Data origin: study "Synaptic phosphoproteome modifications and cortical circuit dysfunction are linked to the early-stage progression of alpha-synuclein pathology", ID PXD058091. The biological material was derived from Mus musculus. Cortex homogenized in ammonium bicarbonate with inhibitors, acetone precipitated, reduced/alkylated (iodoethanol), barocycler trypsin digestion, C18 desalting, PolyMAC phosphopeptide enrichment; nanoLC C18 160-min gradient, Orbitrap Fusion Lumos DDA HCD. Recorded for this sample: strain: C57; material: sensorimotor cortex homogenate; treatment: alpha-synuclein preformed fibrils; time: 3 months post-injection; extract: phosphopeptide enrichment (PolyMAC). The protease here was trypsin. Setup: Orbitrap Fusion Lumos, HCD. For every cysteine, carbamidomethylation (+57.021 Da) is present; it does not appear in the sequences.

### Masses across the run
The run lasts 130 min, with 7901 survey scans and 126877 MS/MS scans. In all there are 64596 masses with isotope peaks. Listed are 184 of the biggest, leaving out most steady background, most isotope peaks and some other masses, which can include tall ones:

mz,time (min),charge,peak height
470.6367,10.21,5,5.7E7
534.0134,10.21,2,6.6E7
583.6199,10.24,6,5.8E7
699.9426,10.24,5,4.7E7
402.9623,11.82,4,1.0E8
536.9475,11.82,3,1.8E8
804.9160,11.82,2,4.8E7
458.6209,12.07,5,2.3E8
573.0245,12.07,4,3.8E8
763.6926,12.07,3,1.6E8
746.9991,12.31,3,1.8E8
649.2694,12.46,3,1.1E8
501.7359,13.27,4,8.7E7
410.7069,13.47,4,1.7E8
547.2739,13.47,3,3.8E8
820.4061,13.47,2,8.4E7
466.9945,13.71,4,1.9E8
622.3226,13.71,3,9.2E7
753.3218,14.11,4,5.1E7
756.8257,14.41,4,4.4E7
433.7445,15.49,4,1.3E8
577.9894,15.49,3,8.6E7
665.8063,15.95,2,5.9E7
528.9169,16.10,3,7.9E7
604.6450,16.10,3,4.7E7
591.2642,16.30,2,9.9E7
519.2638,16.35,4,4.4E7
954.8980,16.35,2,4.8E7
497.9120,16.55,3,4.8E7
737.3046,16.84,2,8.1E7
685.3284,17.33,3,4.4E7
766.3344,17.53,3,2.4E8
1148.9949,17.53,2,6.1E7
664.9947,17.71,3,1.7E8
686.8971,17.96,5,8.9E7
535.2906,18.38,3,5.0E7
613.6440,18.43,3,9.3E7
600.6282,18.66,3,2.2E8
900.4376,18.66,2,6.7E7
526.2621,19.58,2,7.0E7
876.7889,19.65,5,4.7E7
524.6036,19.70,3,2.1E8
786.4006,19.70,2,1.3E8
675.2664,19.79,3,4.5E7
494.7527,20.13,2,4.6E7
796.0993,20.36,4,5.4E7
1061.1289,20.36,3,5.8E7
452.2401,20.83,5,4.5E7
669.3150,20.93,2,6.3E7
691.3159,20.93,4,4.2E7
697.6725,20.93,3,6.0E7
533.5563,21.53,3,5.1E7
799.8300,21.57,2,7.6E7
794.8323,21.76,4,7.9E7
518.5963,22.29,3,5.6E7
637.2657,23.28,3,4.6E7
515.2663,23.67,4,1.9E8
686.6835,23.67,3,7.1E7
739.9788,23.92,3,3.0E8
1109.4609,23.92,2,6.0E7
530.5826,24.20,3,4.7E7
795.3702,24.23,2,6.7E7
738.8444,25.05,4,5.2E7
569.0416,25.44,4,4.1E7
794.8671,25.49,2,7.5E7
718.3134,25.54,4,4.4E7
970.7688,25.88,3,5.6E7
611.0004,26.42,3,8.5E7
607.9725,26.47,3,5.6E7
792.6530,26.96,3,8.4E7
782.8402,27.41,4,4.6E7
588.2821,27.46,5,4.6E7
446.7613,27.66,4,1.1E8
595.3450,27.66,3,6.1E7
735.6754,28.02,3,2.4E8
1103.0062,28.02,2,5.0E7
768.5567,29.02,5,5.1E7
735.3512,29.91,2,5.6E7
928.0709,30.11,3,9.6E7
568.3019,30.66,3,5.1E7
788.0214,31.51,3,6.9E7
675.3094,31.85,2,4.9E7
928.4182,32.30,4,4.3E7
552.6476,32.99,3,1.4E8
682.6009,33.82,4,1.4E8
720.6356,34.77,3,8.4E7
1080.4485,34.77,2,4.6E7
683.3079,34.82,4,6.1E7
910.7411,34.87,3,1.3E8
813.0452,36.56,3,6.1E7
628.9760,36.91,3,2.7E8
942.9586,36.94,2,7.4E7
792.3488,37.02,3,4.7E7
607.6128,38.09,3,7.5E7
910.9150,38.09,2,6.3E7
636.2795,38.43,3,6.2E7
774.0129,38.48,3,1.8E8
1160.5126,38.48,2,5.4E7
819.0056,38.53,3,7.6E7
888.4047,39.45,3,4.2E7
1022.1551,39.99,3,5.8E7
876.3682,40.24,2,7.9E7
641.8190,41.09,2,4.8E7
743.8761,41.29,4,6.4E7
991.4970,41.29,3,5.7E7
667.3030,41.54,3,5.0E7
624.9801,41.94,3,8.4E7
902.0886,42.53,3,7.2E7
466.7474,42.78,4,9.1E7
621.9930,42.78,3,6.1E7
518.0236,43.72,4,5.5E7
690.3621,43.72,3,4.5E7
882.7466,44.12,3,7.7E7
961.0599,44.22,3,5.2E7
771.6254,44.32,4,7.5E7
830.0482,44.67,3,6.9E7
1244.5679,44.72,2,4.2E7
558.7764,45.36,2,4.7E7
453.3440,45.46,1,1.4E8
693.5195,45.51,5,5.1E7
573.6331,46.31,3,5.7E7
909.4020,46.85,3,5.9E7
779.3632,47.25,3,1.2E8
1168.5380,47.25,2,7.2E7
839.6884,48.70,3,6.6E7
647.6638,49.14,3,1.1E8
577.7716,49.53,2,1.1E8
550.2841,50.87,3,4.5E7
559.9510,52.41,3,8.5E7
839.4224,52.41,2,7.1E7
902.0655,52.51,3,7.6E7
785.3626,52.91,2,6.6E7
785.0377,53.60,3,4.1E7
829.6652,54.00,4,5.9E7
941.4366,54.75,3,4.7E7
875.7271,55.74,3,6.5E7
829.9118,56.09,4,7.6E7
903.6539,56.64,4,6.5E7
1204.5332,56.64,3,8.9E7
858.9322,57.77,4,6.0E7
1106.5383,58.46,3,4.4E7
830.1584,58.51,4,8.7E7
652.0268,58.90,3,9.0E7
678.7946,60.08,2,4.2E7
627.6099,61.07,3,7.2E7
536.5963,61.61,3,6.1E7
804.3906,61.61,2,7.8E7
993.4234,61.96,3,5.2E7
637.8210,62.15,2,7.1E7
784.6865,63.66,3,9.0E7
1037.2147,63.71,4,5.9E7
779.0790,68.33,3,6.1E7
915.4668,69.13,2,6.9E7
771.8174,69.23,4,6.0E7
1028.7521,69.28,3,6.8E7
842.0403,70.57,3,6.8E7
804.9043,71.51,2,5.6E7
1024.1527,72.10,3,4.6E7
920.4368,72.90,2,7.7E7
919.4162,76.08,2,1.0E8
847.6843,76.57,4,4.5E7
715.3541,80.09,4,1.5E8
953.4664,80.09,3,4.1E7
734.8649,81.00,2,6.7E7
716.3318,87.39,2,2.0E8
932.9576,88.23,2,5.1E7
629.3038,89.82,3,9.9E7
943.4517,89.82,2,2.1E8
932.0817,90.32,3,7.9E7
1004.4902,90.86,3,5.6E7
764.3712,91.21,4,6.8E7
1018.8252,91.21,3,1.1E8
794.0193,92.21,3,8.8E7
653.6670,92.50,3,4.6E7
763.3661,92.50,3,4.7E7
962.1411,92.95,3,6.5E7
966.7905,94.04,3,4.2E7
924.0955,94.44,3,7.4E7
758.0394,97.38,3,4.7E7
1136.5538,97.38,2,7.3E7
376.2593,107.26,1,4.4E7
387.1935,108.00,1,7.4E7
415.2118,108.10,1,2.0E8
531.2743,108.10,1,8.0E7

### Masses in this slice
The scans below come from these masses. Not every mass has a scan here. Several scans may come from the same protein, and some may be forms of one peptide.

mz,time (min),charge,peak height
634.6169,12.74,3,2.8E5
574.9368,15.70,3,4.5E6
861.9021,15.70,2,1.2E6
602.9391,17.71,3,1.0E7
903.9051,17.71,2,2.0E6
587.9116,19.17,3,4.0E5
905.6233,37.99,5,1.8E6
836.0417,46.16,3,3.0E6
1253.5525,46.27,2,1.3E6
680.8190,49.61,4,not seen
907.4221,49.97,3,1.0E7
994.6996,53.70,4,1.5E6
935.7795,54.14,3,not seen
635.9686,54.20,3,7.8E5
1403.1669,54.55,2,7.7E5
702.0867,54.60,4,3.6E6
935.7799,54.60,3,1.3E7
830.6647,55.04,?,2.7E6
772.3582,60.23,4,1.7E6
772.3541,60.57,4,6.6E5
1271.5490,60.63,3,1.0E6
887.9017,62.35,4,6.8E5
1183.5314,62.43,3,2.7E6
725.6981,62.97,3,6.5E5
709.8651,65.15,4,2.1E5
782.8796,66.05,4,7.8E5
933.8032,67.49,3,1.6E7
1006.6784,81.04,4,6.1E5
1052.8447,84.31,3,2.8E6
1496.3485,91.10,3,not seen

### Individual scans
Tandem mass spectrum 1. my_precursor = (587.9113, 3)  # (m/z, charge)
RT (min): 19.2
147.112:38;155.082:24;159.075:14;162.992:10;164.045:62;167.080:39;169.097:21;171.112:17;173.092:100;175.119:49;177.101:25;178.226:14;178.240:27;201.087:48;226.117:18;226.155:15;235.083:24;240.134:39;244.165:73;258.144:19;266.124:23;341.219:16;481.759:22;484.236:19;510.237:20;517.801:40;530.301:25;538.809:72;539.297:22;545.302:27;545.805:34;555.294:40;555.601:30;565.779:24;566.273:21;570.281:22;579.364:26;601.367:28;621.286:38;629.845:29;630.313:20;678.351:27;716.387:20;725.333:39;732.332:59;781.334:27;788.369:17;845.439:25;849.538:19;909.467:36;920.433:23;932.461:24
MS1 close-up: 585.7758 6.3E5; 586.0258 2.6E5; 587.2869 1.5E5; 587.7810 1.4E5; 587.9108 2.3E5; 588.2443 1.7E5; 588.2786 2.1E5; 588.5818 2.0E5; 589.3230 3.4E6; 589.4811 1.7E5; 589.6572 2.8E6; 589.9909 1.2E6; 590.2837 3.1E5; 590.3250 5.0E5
Marked peaks: 147.112 = y1+ +K, 244.165 = y2+ +P, 601.367 = y6+, 716.387 = y7+ +D, 845.439 = y8+ +E, 932.461 = y9+ +S, 781.334 = y14++, 201.087 = b2+ +AE, 226.155 = y2-H2O+, 565.779 = y11-H3PO4++, 732.332 = y14-H3PO4++, 173.092 = a2+
Peptide: AEGFES[Phospho]ESEDGATKPK
Probability: 90%
Lower-ranked matches: AEGFESES[Phospho]EDGATKPK, probability 5%
The peaks do not settle the modification site.

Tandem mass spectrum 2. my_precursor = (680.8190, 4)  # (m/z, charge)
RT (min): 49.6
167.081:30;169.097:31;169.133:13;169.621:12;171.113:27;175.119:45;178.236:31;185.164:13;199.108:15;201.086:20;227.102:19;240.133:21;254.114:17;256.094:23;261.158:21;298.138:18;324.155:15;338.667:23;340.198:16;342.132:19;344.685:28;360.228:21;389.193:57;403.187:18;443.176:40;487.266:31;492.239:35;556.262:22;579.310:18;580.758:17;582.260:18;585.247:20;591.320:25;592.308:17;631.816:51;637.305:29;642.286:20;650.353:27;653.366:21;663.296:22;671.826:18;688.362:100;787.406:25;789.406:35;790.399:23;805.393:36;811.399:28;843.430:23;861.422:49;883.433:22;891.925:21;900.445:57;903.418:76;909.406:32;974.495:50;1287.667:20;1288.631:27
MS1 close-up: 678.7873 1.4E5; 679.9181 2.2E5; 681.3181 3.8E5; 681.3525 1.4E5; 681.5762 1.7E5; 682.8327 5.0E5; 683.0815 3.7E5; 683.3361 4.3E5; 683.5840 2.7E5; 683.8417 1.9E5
Marked peaks: 175.119 = y1+ +R, 492.239 = y4+ +TSE, 688.362 = y6+ +PV, 344.685 = y6++, 789.406 = y7+ +T, 787.406 = y14++, 900.445 = y16++ +PE, 199.108 = b2+ +TP, 443.176 = b4+ +ED, 556.262 = b5+ +I, 171.113 = a2+, 324.155 = internal-PPE, 342.132 = internal-PED
Peptide: TPEDIST[Phospho]PPEGTKPCLQTPVTSER
Probability: 65%
Lower-ranked matches: TPEDIS[Phospho]TPPEGTKPCLQTPVTSER, probability 20%
The peaks do not settle the modification site.

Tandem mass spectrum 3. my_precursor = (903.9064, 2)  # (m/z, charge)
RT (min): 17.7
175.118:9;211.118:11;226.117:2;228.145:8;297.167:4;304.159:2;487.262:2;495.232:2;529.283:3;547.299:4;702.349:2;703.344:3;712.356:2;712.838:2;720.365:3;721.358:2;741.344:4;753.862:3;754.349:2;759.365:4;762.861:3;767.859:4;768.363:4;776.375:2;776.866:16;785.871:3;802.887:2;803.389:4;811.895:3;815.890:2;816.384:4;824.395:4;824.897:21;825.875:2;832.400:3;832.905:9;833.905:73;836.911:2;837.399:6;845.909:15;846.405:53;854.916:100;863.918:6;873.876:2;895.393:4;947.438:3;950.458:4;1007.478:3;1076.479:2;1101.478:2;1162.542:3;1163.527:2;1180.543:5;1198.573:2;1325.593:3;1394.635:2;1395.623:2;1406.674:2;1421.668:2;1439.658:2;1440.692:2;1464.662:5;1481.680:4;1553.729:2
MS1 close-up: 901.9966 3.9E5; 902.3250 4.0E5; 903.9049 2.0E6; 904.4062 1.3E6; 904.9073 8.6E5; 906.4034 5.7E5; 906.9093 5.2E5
Marked peaks: 175.118 = y1+ +R, 304.159 = y2+ +E, 228.145 = b2+ +AR, 720.365 = b6+, 950.458 = b8+ +TE, 1180.543 = b10+ +TE, 529.283 = y4-H3PO4+, 759.365 = y6-H3PO4+, 495.232 = y8-H3PO4++, 1481.680 = y12-H3PO4+, 741.344 = y12-H3PO4++, 211.118 = b2-NH3+, 297.167 = b3-H2O+, 702.349 = b6-H2O+, 703.344 = b6-NH3+, 1162.542 = b10-H2O+, 1163.527 = b10-NH3+, 767.859 = b13-H3PO4++, 854.916 = parent-H3PO4++, 895.393 = parent-NH3++, 768.363 = b13-H3PO4++ 13C
Peptide: ARSYIETETES[Phospho]RER
Probability: 95%
Lower-ranked matches: none found

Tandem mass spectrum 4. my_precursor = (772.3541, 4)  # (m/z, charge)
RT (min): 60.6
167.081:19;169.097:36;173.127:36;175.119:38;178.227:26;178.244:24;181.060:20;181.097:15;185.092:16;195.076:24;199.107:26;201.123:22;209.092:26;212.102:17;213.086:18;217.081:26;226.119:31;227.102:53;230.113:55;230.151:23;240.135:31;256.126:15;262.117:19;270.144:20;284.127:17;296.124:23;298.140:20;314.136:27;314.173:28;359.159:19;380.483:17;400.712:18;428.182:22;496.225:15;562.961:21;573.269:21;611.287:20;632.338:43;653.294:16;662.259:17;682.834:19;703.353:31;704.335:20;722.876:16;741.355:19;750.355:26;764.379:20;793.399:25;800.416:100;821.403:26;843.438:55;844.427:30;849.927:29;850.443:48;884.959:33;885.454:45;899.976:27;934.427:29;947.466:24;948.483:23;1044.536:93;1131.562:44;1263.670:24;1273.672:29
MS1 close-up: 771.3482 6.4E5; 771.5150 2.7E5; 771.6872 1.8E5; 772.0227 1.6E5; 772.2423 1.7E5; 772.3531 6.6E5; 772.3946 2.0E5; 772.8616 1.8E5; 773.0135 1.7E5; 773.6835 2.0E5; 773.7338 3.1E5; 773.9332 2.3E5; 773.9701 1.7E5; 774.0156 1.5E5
Marked peaks: 703.353 = y7+, 800.416 = y8+ +P, 400.712 = y8++, 947.466 = y9+ +F, 1044.536 = y10+ +P, 1273.672 = y12+ +TK, 843.438 = y16++, 230.113 = b2+ +TQ, 662.259 = b6+, 884.959 = y17-H3PO4++, 212.102 = b2-H2O+, 213.086 = b2-NH3+, 428.182 = b4-H2O+, 296.124 = internal-PSE-H2O, 314.136 = internal-PSE, 885.454 = y17-H3PO4++ 13C
Peptide: TQSESETQESLT[Phospho]PSEVTKPFPPSDASVK
Probability: 80%
Lower-ranked matches: TQSESETQES[Phospho]LTPSEVTKPFPPSDASVK, probability 5%
The peaks do not settle the modification site.

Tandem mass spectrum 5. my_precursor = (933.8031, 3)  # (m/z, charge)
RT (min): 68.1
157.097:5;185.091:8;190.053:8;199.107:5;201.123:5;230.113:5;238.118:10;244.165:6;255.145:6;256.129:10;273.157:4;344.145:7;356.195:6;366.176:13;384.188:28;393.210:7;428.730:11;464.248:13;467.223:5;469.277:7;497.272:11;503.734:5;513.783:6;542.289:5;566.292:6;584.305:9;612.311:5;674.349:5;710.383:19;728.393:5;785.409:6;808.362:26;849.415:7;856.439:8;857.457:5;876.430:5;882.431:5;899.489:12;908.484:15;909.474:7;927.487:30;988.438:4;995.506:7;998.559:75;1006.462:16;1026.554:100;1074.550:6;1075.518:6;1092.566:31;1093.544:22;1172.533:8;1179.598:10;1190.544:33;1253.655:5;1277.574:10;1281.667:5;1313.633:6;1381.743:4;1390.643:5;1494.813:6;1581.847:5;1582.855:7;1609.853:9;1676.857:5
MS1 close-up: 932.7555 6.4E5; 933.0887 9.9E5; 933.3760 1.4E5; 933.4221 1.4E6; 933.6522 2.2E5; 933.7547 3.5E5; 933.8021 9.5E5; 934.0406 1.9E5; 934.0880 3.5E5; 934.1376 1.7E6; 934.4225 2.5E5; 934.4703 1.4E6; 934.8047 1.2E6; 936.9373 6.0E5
Marked peaks: none made
Peptide: unassigned

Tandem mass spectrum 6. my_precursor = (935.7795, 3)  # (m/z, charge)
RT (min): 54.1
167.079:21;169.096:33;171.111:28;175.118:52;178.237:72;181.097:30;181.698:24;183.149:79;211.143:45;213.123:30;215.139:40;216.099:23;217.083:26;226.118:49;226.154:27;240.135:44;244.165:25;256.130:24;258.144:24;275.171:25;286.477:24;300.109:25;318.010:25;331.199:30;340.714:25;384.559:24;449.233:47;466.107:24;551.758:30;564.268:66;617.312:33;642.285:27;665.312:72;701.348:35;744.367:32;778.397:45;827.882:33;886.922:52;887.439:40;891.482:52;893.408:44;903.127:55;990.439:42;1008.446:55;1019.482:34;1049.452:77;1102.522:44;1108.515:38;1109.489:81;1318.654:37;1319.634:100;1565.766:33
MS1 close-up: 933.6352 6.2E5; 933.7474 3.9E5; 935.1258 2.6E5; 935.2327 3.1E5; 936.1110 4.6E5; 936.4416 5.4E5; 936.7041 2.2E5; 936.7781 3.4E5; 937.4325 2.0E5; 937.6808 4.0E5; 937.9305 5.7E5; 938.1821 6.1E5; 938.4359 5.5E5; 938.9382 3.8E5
Marked peaks: 275.171 = y2+ +QK, 449.233 = y4+ +SS, 564.268 = y5+ +D, 665.312 = y6+ +T, 778.397 = y7+ +I, 893.408 = y8+ +D, 1108.515 = y10+ +TN, 1318.654 = y12+ +PI, 258.144 = y2-NH3+, 990.439 = y9-NH3+, 240.135 = b3-H3PO4+, 1019.482 = b10-H3PO4+, 903.127 = parent-H3PO4+++
Peptide: VGT[Phospho]PTDIHSEKELPITNDITDSSQK
Probability: 70%
Lower-ranked matches: VGTPTDIHS[Phospho]EKELPITNDITDSSQK, probability 15%
The peaks do not settle the modification site.

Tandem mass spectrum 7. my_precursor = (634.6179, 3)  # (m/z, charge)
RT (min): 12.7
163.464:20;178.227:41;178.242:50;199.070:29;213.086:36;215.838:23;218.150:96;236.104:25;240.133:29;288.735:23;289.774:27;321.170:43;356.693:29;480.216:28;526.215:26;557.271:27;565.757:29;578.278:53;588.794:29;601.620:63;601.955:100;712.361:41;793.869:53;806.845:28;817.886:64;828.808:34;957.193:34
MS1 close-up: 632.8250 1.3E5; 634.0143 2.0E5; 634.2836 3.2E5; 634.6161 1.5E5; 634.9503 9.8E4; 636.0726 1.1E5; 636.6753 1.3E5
Marked peaks: 218.150 = y2+ +AK, 712.361 = b7+, 356.693 = b7++, 565.757 = b11++, 817.886 = y16-H3PO4++, 480.216 = b5-NH3+, 601.620 = parent-H3PO4+++, 601.955 = parent-H3PO4+++ 13C
Peptide: APDGRSKSESDAS[Phospho]SLDAK isolated at M+1
Probability: 30%
Lower-ranked matches: APDGRSKSESDASS[Phospho]LDAK isolated at M+1, probability 25%
The peaks do not settle the modification site.

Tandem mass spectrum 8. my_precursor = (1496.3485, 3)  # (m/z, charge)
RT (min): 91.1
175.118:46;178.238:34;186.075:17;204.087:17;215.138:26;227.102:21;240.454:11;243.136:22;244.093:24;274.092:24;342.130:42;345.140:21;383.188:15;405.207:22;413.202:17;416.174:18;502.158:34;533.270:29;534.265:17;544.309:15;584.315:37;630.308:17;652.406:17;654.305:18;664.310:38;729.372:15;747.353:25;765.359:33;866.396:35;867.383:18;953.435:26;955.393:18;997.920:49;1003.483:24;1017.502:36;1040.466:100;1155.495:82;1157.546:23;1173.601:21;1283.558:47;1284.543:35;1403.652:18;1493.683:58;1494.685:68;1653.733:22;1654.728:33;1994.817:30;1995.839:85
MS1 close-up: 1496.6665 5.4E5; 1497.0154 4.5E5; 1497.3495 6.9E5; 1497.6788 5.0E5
Marked peaks: 175.118 = y1+ +R, 405.207 = y3+ +TE, 533.270 = y4+ +Q, 664.310 = y5+ +M, 765.359 = y6+ +T, 383.188 = y6++, 866.396 = y7+ +T, 953.435 = y8+ +S, 1040.466 = y9+ +S, 1155.495 = y10+ +D, 1283.558 = y11+ +Q, 1493.683 = y13+ +PI, 747.353 = y13++, 1653.733 = y14+ +C, 1994.817 = y17+ +PED, 997.920 = y17++, 243.136 = b2+ +EI, 654.305 = b7-H3PO4+, 1157.546 = b11-H2O+, 215.138 = a2+, 227.102 = internal-PE, 244.093 = internal-DQ, 342.130 = internal-PED, 345.140 = internal-TDQ, 416.174 = internal-TDQA, 502.158 = internal-PEDC, 652.406 = internal-PVKVEV, 1494.685 = y13+ 13C, 1654.728 = y14+ 13C
Peptide: EIAS[Phospho]PSSPVKVEVTITDQALESMPEDCPIQDSSTTMQTER
Probability: 45%
Lower-ranked matches: EIASPSS[Phospho]PVKVEVTITDQALESMPEDCPIQDSSTTMQTER, probability 35%; EIASPS[Phospho]SPVKVEVTITDQALESMPEDCPIQDSSTTMQTER, probability 10%
The peaks do not settle the modification site.

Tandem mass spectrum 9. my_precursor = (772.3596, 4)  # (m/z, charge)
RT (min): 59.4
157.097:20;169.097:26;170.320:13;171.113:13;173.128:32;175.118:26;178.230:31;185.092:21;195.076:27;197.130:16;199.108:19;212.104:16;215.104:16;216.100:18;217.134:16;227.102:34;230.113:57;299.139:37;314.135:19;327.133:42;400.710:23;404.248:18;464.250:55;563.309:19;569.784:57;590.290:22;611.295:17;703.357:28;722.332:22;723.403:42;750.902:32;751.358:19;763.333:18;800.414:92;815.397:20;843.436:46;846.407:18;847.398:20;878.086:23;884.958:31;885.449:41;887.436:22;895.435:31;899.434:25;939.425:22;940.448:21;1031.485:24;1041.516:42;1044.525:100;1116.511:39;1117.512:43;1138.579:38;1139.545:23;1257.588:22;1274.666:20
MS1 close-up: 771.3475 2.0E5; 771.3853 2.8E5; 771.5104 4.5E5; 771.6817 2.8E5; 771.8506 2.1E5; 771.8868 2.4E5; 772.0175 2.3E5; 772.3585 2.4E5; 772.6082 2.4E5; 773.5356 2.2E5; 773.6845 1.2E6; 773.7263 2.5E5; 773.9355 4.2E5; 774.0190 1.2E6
Marked peaks: 404.248 = y4+, 703.357 = y7+ +PSD, 800.414 = y8+ +P, 400.710 = y8++, 1044.525 = y10+ +PF, 843.436 = y16++, 230.113 = b2+ +TQ, 884.958 = y17-H3PO4++, 212.104 = b2-H2O+, 314.135 = internal-PSE
Peptide: TQSESETQESLT[Phospho]PSEVTKPFPPSDASVK
Probability: 65%
Lower-ranked matches: TQS[Phospho]ESETQESLTPSEVTKPFPPSDASVK, probability 5%; TQSESETQES[Phospho]LTPSEVTKPFPPSDASVK, probability 5%
The peaks do not settle the modification site.

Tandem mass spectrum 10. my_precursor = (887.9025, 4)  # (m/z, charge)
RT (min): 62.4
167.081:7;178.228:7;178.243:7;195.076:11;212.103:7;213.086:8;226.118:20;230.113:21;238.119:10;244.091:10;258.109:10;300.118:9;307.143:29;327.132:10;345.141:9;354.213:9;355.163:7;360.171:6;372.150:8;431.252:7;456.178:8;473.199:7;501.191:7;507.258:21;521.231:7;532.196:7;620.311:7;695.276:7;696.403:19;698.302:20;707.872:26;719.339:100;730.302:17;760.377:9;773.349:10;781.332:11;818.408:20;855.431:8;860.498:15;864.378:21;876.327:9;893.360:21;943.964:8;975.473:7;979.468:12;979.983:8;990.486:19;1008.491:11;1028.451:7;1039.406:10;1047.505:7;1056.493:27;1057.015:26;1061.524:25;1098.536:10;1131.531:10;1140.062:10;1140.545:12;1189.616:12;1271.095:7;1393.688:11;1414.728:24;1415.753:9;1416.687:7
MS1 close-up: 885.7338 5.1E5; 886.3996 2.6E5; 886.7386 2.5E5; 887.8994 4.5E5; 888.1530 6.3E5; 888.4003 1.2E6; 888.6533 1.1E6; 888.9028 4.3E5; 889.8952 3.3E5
Marked peaks: 307.143 = y2+ +CK, 507.258 = y4+ +SL, 719.339 = y6+ +PD, 360.171 = y6++, 818.408 = y7+ +V, 990.486 = y9+ +TA, 1061.524 = y10+ +A, 1189.616 = y11+ +K, 1414.728 = y13+ +PQ, 707.872 = y13++, 943.964 = y17++, 979.468 = y18++ +A, 230.113 = b2+ +TQ, 345.141 = b3+ +D, 473.199 = b4+ +Q, 730.302 = b6+ +QE, 893.360 = b7+ +Y, 1047.505 = y20-H2O++, 212.103 = b2-H2O+, 213.086 = b2-NH3+, 327.132 = b3-H2O+, 456.178 = b4-NH3+, 876.327 = b7-NH3+, 1039.406 = b8-NH3+, 226.118 = internal-PQ, 244.091 = internal-QD, 258.109 = internal-QE, 300.118 = internal-PDS, 354.213 = internal-PQK, 355.163 = internal-PGAE, 372.150 = internal-QDQ, 501.191 = internal-DQQE
Peptide: TQDQQEYYVTT[Phospho]PGAEVEDPQKATAVPDSLCK
Probability: 75%
Lower-ranked matches: TQDQQEYYVT[Phospho]TPGAEVEDPQKATAVPDSLCK, probability 20%
The peaks do not settle the modification site.

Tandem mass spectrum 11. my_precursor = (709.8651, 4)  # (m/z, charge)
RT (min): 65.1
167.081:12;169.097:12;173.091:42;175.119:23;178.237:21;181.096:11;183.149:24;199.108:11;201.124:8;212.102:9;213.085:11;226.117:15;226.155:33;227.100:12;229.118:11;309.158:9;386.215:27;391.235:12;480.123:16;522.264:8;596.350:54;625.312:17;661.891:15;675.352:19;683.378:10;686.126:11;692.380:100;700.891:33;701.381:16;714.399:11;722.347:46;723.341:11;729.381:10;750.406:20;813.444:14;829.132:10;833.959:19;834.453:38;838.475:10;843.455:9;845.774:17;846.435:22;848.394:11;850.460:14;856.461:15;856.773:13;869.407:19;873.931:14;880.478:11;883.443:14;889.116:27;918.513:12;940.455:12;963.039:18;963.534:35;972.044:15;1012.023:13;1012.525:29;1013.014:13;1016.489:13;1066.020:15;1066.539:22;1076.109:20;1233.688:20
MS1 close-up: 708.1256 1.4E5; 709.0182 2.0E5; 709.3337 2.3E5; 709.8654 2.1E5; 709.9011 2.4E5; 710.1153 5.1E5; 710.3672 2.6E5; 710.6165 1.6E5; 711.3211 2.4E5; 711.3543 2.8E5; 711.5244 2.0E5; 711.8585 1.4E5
Marked peaks: 175.119 = y1+ +R, 386.215 = y3+ +PN, 596.350 = y5+ +PL, 838.475 = y7+ +EL, 1233.688 = y11+, 1012.023 = y18++, 845.774 = y23+++, 173.091 = b2+ +TA, 963.039 = y18-H3PO4++, 963.534 = y18-H3PO4++ 13C, 1012.525 = y18++ 13C
Peptide: TAEGTEPKPQGAIRS[Phospho]PQGLELPLPNR
Probability: 85%
Lower-ranked matches: none found

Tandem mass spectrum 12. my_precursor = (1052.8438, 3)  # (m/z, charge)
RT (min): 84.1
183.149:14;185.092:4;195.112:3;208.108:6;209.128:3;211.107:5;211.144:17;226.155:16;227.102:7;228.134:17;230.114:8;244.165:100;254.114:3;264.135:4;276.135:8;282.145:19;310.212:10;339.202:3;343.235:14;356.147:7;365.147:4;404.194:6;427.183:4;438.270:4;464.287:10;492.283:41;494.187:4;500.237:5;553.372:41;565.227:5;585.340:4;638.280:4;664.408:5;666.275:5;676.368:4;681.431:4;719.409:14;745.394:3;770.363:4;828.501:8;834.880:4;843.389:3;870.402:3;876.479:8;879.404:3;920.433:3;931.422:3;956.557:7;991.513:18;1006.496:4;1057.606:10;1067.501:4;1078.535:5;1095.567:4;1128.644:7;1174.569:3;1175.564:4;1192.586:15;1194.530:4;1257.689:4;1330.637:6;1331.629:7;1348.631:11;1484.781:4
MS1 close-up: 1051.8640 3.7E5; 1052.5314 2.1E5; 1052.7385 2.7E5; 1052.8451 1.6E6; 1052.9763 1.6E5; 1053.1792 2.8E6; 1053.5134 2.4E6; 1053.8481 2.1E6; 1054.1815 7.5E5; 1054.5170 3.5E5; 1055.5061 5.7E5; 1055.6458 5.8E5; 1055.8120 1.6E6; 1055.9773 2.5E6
Marked peaks: 244.165 = y2+ +PK, 343.235 = y3+ +V, 553.372 = y5+ +PI, 681.431 = y6+ +Q, 828.501 = y7+ +F, 956.557 = y8+ +Q, 1057.606 = y9+ +T, 1128.644 = y10+ +A, 1257.689 = y11+ +E, 228.134 = b2+ +VQ, 719.409 = b7+, 226.155 = y2-H2O+, 664.408 = y6-NH3+, 1078.535 = y20-H3PO4++, 211.107 = b2-NH3+, 183.149 = internal-PL-CO, 185.092 = internal-PS, 195.112 = internal-PP, 211.144 = internal-PL, 227.102 = internal-PE, 230.114 = internal-TQ, 264.135 = internal-PPS-H2O, 276.135 = internal-QF, 282.145 = internal-PPS, 310.212 = internal-PIV, 339.202 = internal-QPI, 356.147 = internal-PEE, 404.194 = internal-QFQ, 427.183 = internal-PEEA, 438.270 = internal-QPIV, 492.283 = internal-PPSPL, 500.237 = internal-PSSID
Peptide: VQPPSPLPSSIDSNSS[Phospho]PEEATQFQPIVPK
Probability: 60%
Lower-ranked matches: VQPPSPLPSSIDSNS[Phospho]SPEEATQFQPIVPK, probability 15%; VQPPSPLPSS[Phospho]IDSNSSPEEATQFQPIVPK, probability 5%; VQPPSPLPSSIDS[Phospho]NSSPEEATQFQPIVPK, probability 5%
The peaks do not settle the modification site.

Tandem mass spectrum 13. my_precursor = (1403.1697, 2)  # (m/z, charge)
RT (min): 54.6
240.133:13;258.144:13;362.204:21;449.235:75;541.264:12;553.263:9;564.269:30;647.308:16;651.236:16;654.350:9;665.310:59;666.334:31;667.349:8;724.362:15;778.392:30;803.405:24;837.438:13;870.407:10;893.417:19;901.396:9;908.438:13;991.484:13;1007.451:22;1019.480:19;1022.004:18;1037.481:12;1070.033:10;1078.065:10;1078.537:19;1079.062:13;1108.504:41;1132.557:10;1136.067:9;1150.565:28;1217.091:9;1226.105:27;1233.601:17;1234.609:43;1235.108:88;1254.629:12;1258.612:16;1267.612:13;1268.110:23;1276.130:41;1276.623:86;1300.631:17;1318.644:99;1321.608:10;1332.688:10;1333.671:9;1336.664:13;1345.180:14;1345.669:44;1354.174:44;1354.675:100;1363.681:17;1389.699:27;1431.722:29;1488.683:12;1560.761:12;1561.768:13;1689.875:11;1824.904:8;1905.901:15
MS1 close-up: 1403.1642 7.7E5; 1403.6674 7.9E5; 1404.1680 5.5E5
Marked peaks: 362.204 = y3+ +SQK, 449.235 = y4+ +S, 564.269 = y5+ +D, 665.310 = y6+ +T, 778.392 = y7+ +I, 893.417 = y8+ +D, 1007.451 = y9+ +N, 1108.504 = y10+ +T, 1318.644 = y12+ +PI, 1431.722 = y13+ +L, 1560.761 = y14+ +E, 1078.065 = y19++, 1234.609 = y22++ +PTD, 651.236 = b6+, 901.396 = b8+ +IH, 258.144 = y2-NH3+, 647.308 = y6-H2O+, 1300.631 = y12-H2O+, 1226.105 = y22-NH3++, 1276.130 = y23-H3PO4++, 240.133 = b3-H3PO4+, 553.263 = b6-H3PO4+, 666.334 = b7-H3PO4+, 803.405 = b8-H3PO4+, 1019.480 = b10-H3PO4+, 1276.623 = b12-H3PO4+, 1389.699 = b13-H3PO4+, 1022.004 = b19-H3PO4++, 1217.091 = b23-H3PO4++, 1321.608 = b24-NH3++, 1354.174 = parent-H3PO4++, 541.264 = internal-PITND, 1235.108 = y22++ 13C, 1354.675 = parent-H3PO4++ 13C, 1561.768 = y14+ 13C
Peptide: VGT[Phospho]PTDIHSEKELPITNDITDSSQK
Probability: 98%
Lower-ranked matches: none found

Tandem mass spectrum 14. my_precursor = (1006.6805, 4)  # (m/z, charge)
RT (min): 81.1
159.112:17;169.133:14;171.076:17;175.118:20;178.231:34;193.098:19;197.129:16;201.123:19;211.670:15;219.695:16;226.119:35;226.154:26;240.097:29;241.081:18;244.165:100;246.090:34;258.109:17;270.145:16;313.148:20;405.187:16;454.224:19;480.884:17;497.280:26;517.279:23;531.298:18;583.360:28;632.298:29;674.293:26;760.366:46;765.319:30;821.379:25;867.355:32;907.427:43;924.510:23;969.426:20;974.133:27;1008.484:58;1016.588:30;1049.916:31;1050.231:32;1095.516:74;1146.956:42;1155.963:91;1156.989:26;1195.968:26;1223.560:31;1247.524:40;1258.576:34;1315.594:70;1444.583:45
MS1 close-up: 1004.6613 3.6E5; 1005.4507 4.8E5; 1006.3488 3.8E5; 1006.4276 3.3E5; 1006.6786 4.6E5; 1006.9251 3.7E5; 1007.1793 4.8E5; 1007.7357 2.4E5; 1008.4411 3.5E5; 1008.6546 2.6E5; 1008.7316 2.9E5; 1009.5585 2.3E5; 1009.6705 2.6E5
Marked peaks: 244.165 = y2+ +PK, 517.279 = y4+ +CL, 632.298 = y5+ +D, 760.366 = y6+ +Q, 907.427 = y7+ +F, 454.224 = y7++, 1008.484 = y8+ +T, 1095.516 = y9+ +S, 1258.576 = y10+ +Y, 1315.594 = y11+ +G, 258.109 = b2+ +EQ, 1444.583 = b13+, 226.154 = y2-H2O+, 240.097 = b2-H2O+, 241.081 = b2-NH3+, 969.426 = b18-H3PO4++, 1155.963 = b21-H3PO4++, 1195.968 = b21-H2O++, 201.123 = internal-IS
Peptide: EQEASKESESSDHPPMVS[Phospho]EEDISVGYSTFQDCLPK isolated at M+1
Probability: 45%
Lower-ranked matches: EQEAS[Phospho]KESESSDHPPMVSEEDISVGYSTFQDCLPK isolated at M+1, probability 15%; EQEASKESESSDHPPMVSEEDIS[Phospho]VGYSTFQDCLPK isolated at M+1, probability 10%; EQEASKES[Phospho]ESSDHPPMVSEEDISVGYSTFQDCLPK isolated at M+1, probability 10%
The peaks do not settle the modification site.

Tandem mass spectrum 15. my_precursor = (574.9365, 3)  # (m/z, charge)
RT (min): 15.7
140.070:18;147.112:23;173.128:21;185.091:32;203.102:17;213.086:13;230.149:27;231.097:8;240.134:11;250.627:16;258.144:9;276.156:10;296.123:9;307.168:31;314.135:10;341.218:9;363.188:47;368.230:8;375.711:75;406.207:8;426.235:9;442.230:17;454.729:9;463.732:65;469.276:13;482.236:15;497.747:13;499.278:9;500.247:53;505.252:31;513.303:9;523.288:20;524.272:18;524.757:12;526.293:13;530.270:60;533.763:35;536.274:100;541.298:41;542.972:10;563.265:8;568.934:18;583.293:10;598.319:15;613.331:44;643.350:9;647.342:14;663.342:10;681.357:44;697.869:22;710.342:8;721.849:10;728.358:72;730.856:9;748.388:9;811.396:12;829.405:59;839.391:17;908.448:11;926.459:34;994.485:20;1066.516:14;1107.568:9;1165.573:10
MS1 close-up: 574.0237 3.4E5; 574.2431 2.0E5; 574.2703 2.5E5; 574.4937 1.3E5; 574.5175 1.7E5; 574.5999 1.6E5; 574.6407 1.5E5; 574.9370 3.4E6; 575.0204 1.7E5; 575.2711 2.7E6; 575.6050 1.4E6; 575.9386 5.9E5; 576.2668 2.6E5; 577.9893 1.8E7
Marked peaks: 147.112 = y1+ +K, 276.156 = y2+ +E, 363.188 = y3+ +S, 500.247 = y4+ +H, 250.627 = y4++, 613.331 = y5+ +I, 307.168 = y5++, 728.358 = y6+ +D, 829.405 = y7+ +T, 926.459 = y8+ +P, 463.732 = y8++, 231.097 = b2+ +ET, 258.144 = y2-H2O+, 482.236 = y4-H2O+, 710.342 = y6-H2O+, 811.396 = y7-H2O+, 908.448 = y8-H2O+, 454.729 = y8-H2O++, 505.252 = y9-H3PO4++, 1066.516 = y10-H3PO4+, 533.763 = y10-H3PO4++, 583.293 = y11-H3PO4++, 647.342 = y12-H3PO4++, 697.869 = y13-H3PO4++, 748.388 = y14-H3PO4++, 213.086 = b2-H2O+, 314.135 = b3-H2O+, 442.230 = b4-H2O+, 541.298 = b5-H2O+, 598.319 = b6-H2O+, 203.102 = a2+, 568.934 = parent-H2O+++, 230.149 = internal-TK
Peptide: ETTKVGT[Phospho]PTDIHSEK
Probability: 99%
Lower-ranked matches: none found

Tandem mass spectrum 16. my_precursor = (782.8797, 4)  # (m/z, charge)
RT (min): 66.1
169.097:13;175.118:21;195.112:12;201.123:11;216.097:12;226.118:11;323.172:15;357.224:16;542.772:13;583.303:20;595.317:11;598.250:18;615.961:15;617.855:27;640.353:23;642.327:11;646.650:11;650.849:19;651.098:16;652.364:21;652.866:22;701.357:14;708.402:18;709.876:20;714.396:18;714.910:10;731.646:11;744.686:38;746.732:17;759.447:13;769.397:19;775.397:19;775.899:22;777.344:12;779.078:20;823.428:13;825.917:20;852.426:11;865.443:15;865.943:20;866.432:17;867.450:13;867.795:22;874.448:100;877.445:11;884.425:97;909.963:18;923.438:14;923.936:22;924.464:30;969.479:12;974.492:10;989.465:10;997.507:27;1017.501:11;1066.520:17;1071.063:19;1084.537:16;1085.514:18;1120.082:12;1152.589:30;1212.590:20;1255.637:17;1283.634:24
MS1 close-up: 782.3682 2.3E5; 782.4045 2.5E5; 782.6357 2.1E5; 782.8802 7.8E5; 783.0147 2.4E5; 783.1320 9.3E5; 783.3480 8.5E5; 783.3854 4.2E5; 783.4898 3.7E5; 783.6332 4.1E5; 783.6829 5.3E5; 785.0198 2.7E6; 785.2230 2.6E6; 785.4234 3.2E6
Marked peaks: 175.118 = y1+ +R, 617.855 = y11++, 701.357 = y12++ +S[Phospho], 923.438 = y16++, 615.961 = y16+++, 357.224 = b3+ +RLS, 640.353 = b5+ +PW, 769.397 = b6+ +E, 884.425 = b7+ +D, 997.507 = b8+ +L, 1084.537 = b9+ +S, 542.772 = b9++, 1212.590 = b10+ +Q, 1283.634 = b11+ +A, 642.327 = b11++, 652.364 = y12-H3PO4++, 709.876 = y13-H3PO4++, 775.397 = y14-H3PO4++, 825.917 = y15-H3PO4++, 874.448 = y16-H3PO4++, 909.963 = y17-H3PO4++, 1017.501 = y19-H3PO4++, 1255.637 = a11+, 169.097 = internal-AP, 201.123 = internal-LS, 216.097 = internal-SQ, 226.118 = internal-PAG, 652.866 = y12-H3PO4++ 13C, 775.899 = y14-H3PO4++ 13C, 923.936 = y16++ 13C
Peptide: RLSPWEDLSQAPTMDS[Phospho]PLEKNPRPAGR
Probability: 99%
Lower-ranked matches: none found

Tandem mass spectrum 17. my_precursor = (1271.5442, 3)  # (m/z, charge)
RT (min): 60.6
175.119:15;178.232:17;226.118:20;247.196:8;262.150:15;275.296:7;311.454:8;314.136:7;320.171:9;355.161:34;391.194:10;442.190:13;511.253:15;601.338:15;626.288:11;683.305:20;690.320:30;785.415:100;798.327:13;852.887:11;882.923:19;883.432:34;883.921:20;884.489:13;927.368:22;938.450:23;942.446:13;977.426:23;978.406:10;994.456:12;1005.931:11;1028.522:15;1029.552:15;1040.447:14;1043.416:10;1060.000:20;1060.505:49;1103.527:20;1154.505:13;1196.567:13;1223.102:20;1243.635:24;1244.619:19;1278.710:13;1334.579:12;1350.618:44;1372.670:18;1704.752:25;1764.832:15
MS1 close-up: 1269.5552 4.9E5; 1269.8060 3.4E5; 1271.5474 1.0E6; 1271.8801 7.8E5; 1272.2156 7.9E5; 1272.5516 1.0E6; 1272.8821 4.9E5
Marked peaks: 511.253 = y4+, 626.288 = y5+ +D, 683.305 = y6+ +G, 798.327 = y7+ +D, 927.368 = y8+ +E, 1040.447 = y9+ +I, 1154.505 = y10+ +N, 1350.618 = y12+ +PV, 1704.752 = y15+ +PQE, 852.887 = y15++, 320.171 = b2+ +RY, 690.320 = b6-H3PO4+, 977.426 = b9-H3PO4+, 1005.931 = b18-H3PO4++, 355.161 = internal-PQE
Peptide: RYVSS[Phospho]DGTEKEEVTMQGMPQEPVNIEDGDNYSK
Probability: 45%
Lower-ranked matches: RYVS[Phospho]SDGTEKEEVTMQGMPQEPVNIEDGDNYSK, probability 40%
The peaks do not settle the modification site.

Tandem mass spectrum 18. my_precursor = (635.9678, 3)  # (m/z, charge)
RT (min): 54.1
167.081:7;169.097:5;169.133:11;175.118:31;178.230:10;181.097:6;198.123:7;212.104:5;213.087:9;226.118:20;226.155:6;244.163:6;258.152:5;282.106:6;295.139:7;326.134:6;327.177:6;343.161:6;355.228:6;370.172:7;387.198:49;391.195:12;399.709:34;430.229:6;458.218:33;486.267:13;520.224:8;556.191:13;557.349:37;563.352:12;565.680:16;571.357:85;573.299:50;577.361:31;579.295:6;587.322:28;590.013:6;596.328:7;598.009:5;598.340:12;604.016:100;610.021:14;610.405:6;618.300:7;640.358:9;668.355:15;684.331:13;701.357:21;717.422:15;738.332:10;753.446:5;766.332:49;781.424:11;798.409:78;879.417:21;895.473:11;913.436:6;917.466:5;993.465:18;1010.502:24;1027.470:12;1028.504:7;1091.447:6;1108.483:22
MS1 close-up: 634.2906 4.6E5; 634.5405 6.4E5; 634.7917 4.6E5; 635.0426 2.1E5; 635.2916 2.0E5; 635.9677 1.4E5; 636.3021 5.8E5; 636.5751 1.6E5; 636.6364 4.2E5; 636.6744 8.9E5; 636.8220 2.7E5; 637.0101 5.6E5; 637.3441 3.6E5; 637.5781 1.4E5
Marked peaks: 175.118 = y1+ +R, 387.198 = y3+ +PD, 486.267 = y4+ +V, 573.299 = y5+ +S, 701.357 = y6+ +Q, 798.409 = y7+ +P, 399.709 = y7++, 913.436 = y8+ +D, 1027.470 = y9+ +N, 556.191 = b4+, 766.332 = b6+ +PL, 879.417 = b7+ +L, 993.465 = b8+ +N, 1108.483 = b9+ +D, 370.172 = y3-NH3+, 684.331 = y6-NH3+, 391.195 = y7-NH3++, 327.177 = b3-H3PO4+, 458.218 = b4-H3PO4+, 668.355 = b6-H3PO4+, 895.473 = b8-H3PO4+, 1010.502 = b9-H3PO4+, 738.332 = a6+, 198.123 = internal-PQ-CO, 213.087 = internal-DP, 226.118 = internal-PQ, 343.161 = internal-LND
Peptide: RTS[Phospho]MPLLNDPQSVPDR
Probability: 75%
Lower-ranked matches: RT[Phospho]SMPLLNDPQSVPDR, probability 25%
The peaks do not settle the modification site.

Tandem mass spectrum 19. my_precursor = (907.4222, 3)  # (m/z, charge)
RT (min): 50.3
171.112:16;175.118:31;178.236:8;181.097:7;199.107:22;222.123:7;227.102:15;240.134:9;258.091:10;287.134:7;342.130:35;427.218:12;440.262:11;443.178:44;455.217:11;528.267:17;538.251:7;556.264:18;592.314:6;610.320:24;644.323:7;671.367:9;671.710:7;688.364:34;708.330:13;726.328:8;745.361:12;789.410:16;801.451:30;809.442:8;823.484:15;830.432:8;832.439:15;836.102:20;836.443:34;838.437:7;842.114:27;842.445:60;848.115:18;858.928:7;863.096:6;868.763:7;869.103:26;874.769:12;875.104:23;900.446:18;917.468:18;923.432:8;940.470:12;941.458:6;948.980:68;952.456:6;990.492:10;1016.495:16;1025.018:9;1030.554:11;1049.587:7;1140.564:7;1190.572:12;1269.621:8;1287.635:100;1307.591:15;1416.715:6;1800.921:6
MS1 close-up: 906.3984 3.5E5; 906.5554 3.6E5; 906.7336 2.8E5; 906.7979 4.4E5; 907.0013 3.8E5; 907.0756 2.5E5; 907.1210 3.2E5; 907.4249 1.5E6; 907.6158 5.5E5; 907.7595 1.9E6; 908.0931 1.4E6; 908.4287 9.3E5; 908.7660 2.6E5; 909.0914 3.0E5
Marked peaks: 175.118 = y1+ +R, 688.364 = y6+, 789.410 = y7+ +T, 917.468 = y8+ +Q, 1030.554 = y9+ +L, 1190.572 = y10+ +C, 1287.635 = y11+ +P, 644.323 = y11++, 900.446 = y16++, 948.980 = y17++ +P, 199.107 = b2+ +TP, 443.178 = b4+ +ED, 556.264 = b5+ +I, 287.134 = y2-NH3+, 1269.621 = y11-H2O+, 940.470 = y17-NH3++, 990.492 = y18-H3PO4++, 181.097 = b2-H2O+, 538.251 = b5-H2O+, 726.328 = b7-H3PO4+, 1016.495 = b19-H3PO4++, 171.112 = a2+, 528.267 = a5+, 874.769 = parent-H3PO4+++, 227.102 = internal-PE, 258.091 = internal-PC, 342.130 = internal-PED, 455.217 = internal-PEDI, 610.320 = internal-PPEGTK, 875.104 = parent-H3PO4+++ 13C
Peptide: TPEDIST[Phospho]PPEGTKPCLQTPVTSER
Probability: 95%
Lower-ranked matches: none found

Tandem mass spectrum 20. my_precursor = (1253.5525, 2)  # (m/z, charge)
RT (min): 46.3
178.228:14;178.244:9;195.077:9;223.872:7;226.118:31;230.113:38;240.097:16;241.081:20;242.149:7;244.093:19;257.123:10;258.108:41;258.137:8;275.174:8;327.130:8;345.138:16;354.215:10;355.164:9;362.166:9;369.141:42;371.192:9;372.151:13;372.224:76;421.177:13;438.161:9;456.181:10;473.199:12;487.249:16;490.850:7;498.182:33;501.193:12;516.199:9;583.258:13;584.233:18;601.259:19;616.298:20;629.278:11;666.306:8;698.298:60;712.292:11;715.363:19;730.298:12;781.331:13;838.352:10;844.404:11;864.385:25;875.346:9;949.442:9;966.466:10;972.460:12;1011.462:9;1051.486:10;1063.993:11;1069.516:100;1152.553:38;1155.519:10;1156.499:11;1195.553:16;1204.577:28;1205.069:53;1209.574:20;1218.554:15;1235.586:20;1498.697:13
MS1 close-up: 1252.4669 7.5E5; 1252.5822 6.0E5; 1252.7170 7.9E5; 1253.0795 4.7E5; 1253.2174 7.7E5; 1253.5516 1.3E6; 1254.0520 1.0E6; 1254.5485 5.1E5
Marked peaks: 275.174 = y2+ +QK, 372.224 = y3+ +P, 487.249 = y4+ +D, 616.298 = y5+ +E, 715.363 = y6+ +V, 844.404 = y7+ +E, 972.460 = y9+ +GA, 1069.516 = y10+ +P, 230.113 = b2+ +TQ, 345.138 = b3+ +D, 473.199 = b4+ +Q, 601.259 = b5+ +Q, 730.298 = b6+ +E, 354.215 = y3-H2O+, 1051.486 = y10-H2O+, 1152.553 = y11-H3PO4+, 327.130 = b3-H2O+, 456.181 = b4-NH3+, 583.258 = b5-H2O+, 584.233 = b5-NH3+, 712.292 = b6-H2O+, 875.346 = b7-H2O+, 226.118 = internal-PGA, 240.097 = internal-GAE-H2O, 258.108 = internal-GAE, 355.164 = internal-PGAE, 372.151 = internal-QDQ, 501.193 = internal-DQQE
Peptide: TQDQQEYYVTT[Phospho]PGAEVEDPQK
Probability: 80%
Lower-ranked matches: TQDQQEYYVT[Phospho]TPGAEVEDPQK, probability 5%
The peaks do not settle the modification site.

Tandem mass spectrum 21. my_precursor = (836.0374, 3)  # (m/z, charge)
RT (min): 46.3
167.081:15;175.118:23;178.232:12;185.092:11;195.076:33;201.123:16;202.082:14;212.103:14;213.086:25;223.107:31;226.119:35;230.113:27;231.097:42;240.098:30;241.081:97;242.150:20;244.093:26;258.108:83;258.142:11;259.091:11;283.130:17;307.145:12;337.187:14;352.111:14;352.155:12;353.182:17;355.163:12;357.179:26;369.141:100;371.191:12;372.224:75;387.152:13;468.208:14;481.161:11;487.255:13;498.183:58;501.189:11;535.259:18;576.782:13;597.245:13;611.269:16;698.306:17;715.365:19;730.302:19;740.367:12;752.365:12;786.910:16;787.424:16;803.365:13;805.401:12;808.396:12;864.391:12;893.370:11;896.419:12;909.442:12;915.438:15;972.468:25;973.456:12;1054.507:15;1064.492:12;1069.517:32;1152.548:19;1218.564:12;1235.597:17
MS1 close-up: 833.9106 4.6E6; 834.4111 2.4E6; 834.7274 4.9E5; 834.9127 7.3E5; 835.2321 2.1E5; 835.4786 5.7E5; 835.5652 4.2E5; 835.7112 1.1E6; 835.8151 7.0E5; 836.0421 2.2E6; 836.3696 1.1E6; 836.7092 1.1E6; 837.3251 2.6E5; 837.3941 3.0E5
Marked peaks: 372.224 = y3+ +PQK, 487.255 = y4+ +D, 715.365 = y6+ +VE, 915.438 = y8+ +AE, 972.468 = y9+ +G, 1069.517 = y10+ +P, 535.259 = y10++, 230.113 = b2+ +TQ, 730.302 = b6+, 893.370 = b7+ +Y, 258.142 = y2-NH3+, 1152.548 = y11-H3PO4+, 576.782 = y11-H3PO4++, 212.103 = b2-H2O+, 213.086 = b2-NH3+, 803.365 = parent-H3PO4+++, 226.119 = internal-PGA, 240.098 = internal-GAE-H2O, 258.108 = internal-GAE, 355.163 = internal-PGAE, 357.179 = internal-GAEV
Peptide: TQDQQEYYVTT[Phospho]PGAEVEDPQK
Probability: 85%
Lower-ranked matches: none found

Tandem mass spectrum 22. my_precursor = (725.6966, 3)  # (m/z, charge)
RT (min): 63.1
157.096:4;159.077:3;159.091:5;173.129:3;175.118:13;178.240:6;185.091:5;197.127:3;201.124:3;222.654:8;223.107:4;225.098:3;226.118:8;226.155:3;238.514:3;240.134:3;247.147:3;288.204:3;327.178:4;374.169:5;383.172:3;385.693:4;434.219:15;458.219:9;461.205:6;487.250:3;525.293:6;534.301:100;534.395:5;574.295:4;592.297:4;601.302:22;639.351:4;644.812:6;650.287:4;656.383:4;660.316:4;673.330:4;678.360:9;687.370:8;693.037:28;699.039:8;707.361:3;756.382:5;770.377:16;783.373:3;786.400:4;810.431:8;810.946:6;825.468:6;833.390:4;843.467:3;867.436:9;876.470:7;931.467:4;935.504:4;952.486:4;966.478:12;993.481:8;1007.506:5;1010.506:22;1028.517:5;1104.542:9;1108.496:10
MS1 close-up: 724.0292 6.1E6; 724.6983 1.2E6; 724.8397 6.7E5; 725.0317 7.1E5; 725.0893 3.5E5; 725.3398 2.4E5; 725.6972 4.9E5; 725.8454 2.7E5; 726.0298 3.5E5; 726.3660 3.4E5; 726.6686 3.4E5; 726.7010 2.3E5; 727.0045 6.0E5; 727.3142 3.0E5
Marked peaks: 175.118 = y1+ +R, 288.204 = y2+ +L, 222.654 = y3++ +R, 656.383 = y5+ +PD, 534.301 = y9++, 810.431 = y14++, 1108.496 = b9+, 639.351 = y5-NH3+, 825.468 = y7-NH3+, 525.293 = y9-H2O++, 327.178 = b3-H3PO4+, 458.219 = b4-H3PO4+, 1010.506 = b9-H3PO4+, 693.037 = parent-H3PO4+++, 197.127 = internal-VP, 226.118 = internal-PQ
Peptide: RTS[Phospho]MPLLNDPQSVPDRLR
Probability: 65%
Lower-ranked matches: RT[Phospho]SMPLLNDPQSVPDRLR, probability 25%
The peaks do not settle the modification site.

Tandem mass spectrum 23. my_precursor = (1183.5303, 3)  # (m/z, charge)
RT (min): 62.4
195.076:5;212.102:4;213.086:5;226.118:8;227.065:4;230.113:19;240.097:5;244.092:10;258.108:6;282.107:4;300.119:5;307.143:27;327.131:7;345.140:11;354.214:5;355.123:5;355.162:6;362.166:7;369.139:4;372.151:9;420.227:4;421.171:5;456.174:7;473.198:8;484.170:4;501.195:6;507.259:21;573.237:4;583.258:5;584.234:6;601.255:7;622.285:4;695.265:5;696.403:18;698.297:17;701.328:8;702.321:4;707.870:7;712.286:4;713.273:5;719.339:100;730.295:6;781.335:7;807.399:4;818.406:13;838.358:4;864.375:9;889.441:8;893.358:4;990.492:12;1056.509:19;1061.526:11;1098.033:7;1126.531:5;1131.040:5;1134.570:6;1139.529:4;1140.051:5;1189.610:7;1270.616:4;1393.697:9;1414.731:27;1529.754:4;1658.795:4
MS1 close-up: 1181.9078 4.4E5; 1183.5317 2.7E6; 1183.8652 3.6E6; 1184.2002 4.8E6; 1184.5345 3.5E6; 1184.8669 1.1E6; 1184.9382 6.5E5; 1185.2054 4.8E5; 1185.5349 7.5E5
Compared with scan 21, this peptide measures about 1042.48 Da heavier. The peaks in common include that scan's b2+, b6+ and b7+. Shifted by that mass, divided by the ion's charge: scan 21's y3+ to 1414.731 (y13+ here), y4+ to 1529.754 (y14+ here), y10++ to 1056.509 (y20++ here).
Marked peaks: 307.143 = y2+ +CK, 420.227 = y3+ +L, 507.259 = y4+ +S, 622.285 = y5+ +D, 719.339 = y6+ +P, 818.406 = y7+ +V, 889.441 = y8+ +A, 990.492 = y9+ +T, 1061.526 = y10+ +A, 1189.610 = y11+ +K, 1414.731 = y13+ +PQ, 707.870 = y13++, 1529.754 = y14+ +D, 1658.795 = y15+ +E, 1056.509 = y20++, 230.113 = b2+ +TQ, 345.140 = b3+ +D, 473.198 = b4+ +Q, 601.255 = b5+ +Q, 730.295 = b6+ +E, 893.358 = b7+ +Y, 701.328 = y6-H2O+, 1098.033 = y21-H3PO4++, 212.102 = b2-H2O+, 213.086 = b2-NH3+, 327.131 = b3-H2O+, 456.174 = b4-NH3+, 584.234 = b5-NH3+, 712.286 = b6-H2O+, 713.273 = b6-NH3+, 226.118 = internal-PQ, 240.097 = internal-QE-H2O, 244.092 = internal-QD, 258.108 = internal-QE, 282.107 = internal-PDS-H2O, 300.119 = internal-PDS, 354.214 = internal-PQK, 355.162 = internal-PGAE, 372.151 = internal-QDQ, 421.171 = internal-QEY, 501.195 = internal-DQQE
Peptide: TQDQQEYYVTT[Phospho]PGAEVEDPQKATAVPDSLCK
Probability: 85%
Lower-ranked matches: TQDQQEYY[Phospho]VTTPGAEVEDPQKATAVPDSLCK, probability 10%
The peaks do not settle the modification site.

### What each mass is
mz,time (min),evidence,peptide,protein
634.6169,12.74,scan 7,APDGRSKSESDAS[Phospho]SLDAK isolated at M+1 (only a guess),"Ank2, if the peptide is right"
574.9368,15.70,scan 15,ETTKVGT[Phospho]PTDIHSEK,Ank2
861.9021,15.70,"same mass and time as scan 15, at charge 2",ETTKVGT[Phospho]PTDIHSEK,Ank2
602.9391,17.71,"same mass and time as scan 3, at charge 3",ARSYIETETES[Phospho]RER,Ank2
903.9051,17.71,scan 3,ARSYIETETES[Phospho]RER,Ank2
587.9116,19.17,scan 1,AEGFES[Phospho]ESEDGATKPK (site uncertain),Ank2
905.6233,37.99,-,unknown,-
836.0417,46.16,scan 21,TQDQQEYYVTT[Phospho]PGAEVEDPQK,Ank2
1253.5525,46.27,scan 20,TQDQQEYYVTT[Phospho]PGAEVEDPQK (site uncertain),Ank2
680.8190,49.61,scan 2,TPEDIST[Phospho]PPEGTKPCLQTPVTSER (site uncertain),Ank2
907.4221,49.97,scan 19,TPEDIST[Phospho]PPEGTKPCLQTPVTSER,Ank2
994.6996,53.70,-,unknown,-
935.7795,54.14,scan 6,VGT[Phospho]PTDIHSEKELPITNDITDSSQK (site uncertain),Ank2
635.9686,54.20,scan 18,RTS[Phospho]MPLLNDPQSVPDR (site uncertain),Dgki
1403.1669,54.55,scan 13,VGT[Phospho]PTDIHSEKELPITNDITDSSQK,Ank2
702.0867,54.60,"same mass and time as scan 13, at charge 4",VGT[Phospho]PTDIHSEKELPITNDITDSSQK,Ank2
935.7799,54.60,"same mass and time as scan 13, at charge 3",VGT[Phospho]PTDIHSEKELPITNDITDSSQK,Ank2
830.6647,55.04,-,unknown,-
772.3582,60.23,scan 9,TQSESETQESLT[Phospho]PSEVTKPFPPSDASVK (uncertain),"Ank2, if the peptide is right"
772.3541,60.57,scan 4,TQSESETQESLT[Phospho]PSEVTKPFPPSDASVK (site uncertain),Ank2
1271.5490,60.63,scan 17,RYVSS[Phospho]DGTEKEEVTMQGMPQEPVNIEDGDNYSK (site uncertain),Ank2
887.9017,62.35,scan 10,TQDQQEYYVTT[Phospho]PGAEVEDPQKATAVPDSLCK (site uncertain),Ank2
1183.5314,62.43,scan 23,TQDQQEYYVTT[Phospho]PGAEVEDPQKATAVPDSLCK (site uncertain),Ank2
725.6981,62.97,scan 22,RTS[Phospho]MPLLNDPQSVPDRLR (site uncertain),Dgki
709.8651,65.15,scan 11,TAEGTEPKPQGAIRS[Phospho]PQGLELPLPNR,Ank2
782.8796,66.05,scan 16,RLSPWEDLSQAPTMDS[Phospho]PLEKNPRPAGR,Plppr2
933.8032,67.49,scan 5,unknown,-
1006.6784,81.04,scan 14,EQEASKESESSDHPPMVS[Phospho]EEDISVGYSTFQDCLPK isolated at M+1 (only a guess),"Ank2, if the peptide is right"
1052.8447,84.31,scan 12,VQPPSPLPSSIDSNSS[Phospho]PEEATQFQPIVPK (site uncertain),Ank2
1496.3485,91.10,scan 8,EIAS[Phospho]PSSPVKVEVTITDQALESMPEDCPIQDSSTTMQTER (site uncertain),Ank2

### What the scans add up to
- Scans 1, 2, 3, 4, 6, 8, 10, 11, 12, 13, 15, 17, 19, 20, 21 and 23: 12 peptides of Ankyrin-2 (Ank2, Q8C8R3). These scans cover residues 2226-2254, 2322-2375, 2649-2677, 2821-2860, 3360-3389, 3708-3762 and 3847-3879 of its 3898 residues. Scans 7, 9 and 14 may belong here too.
- Scans 18 and 22: 2 peptides of Diacylglycerol kinase iota (Dgki, D3YWQ0). These scans cover residues 703-720 of its 1050 residues.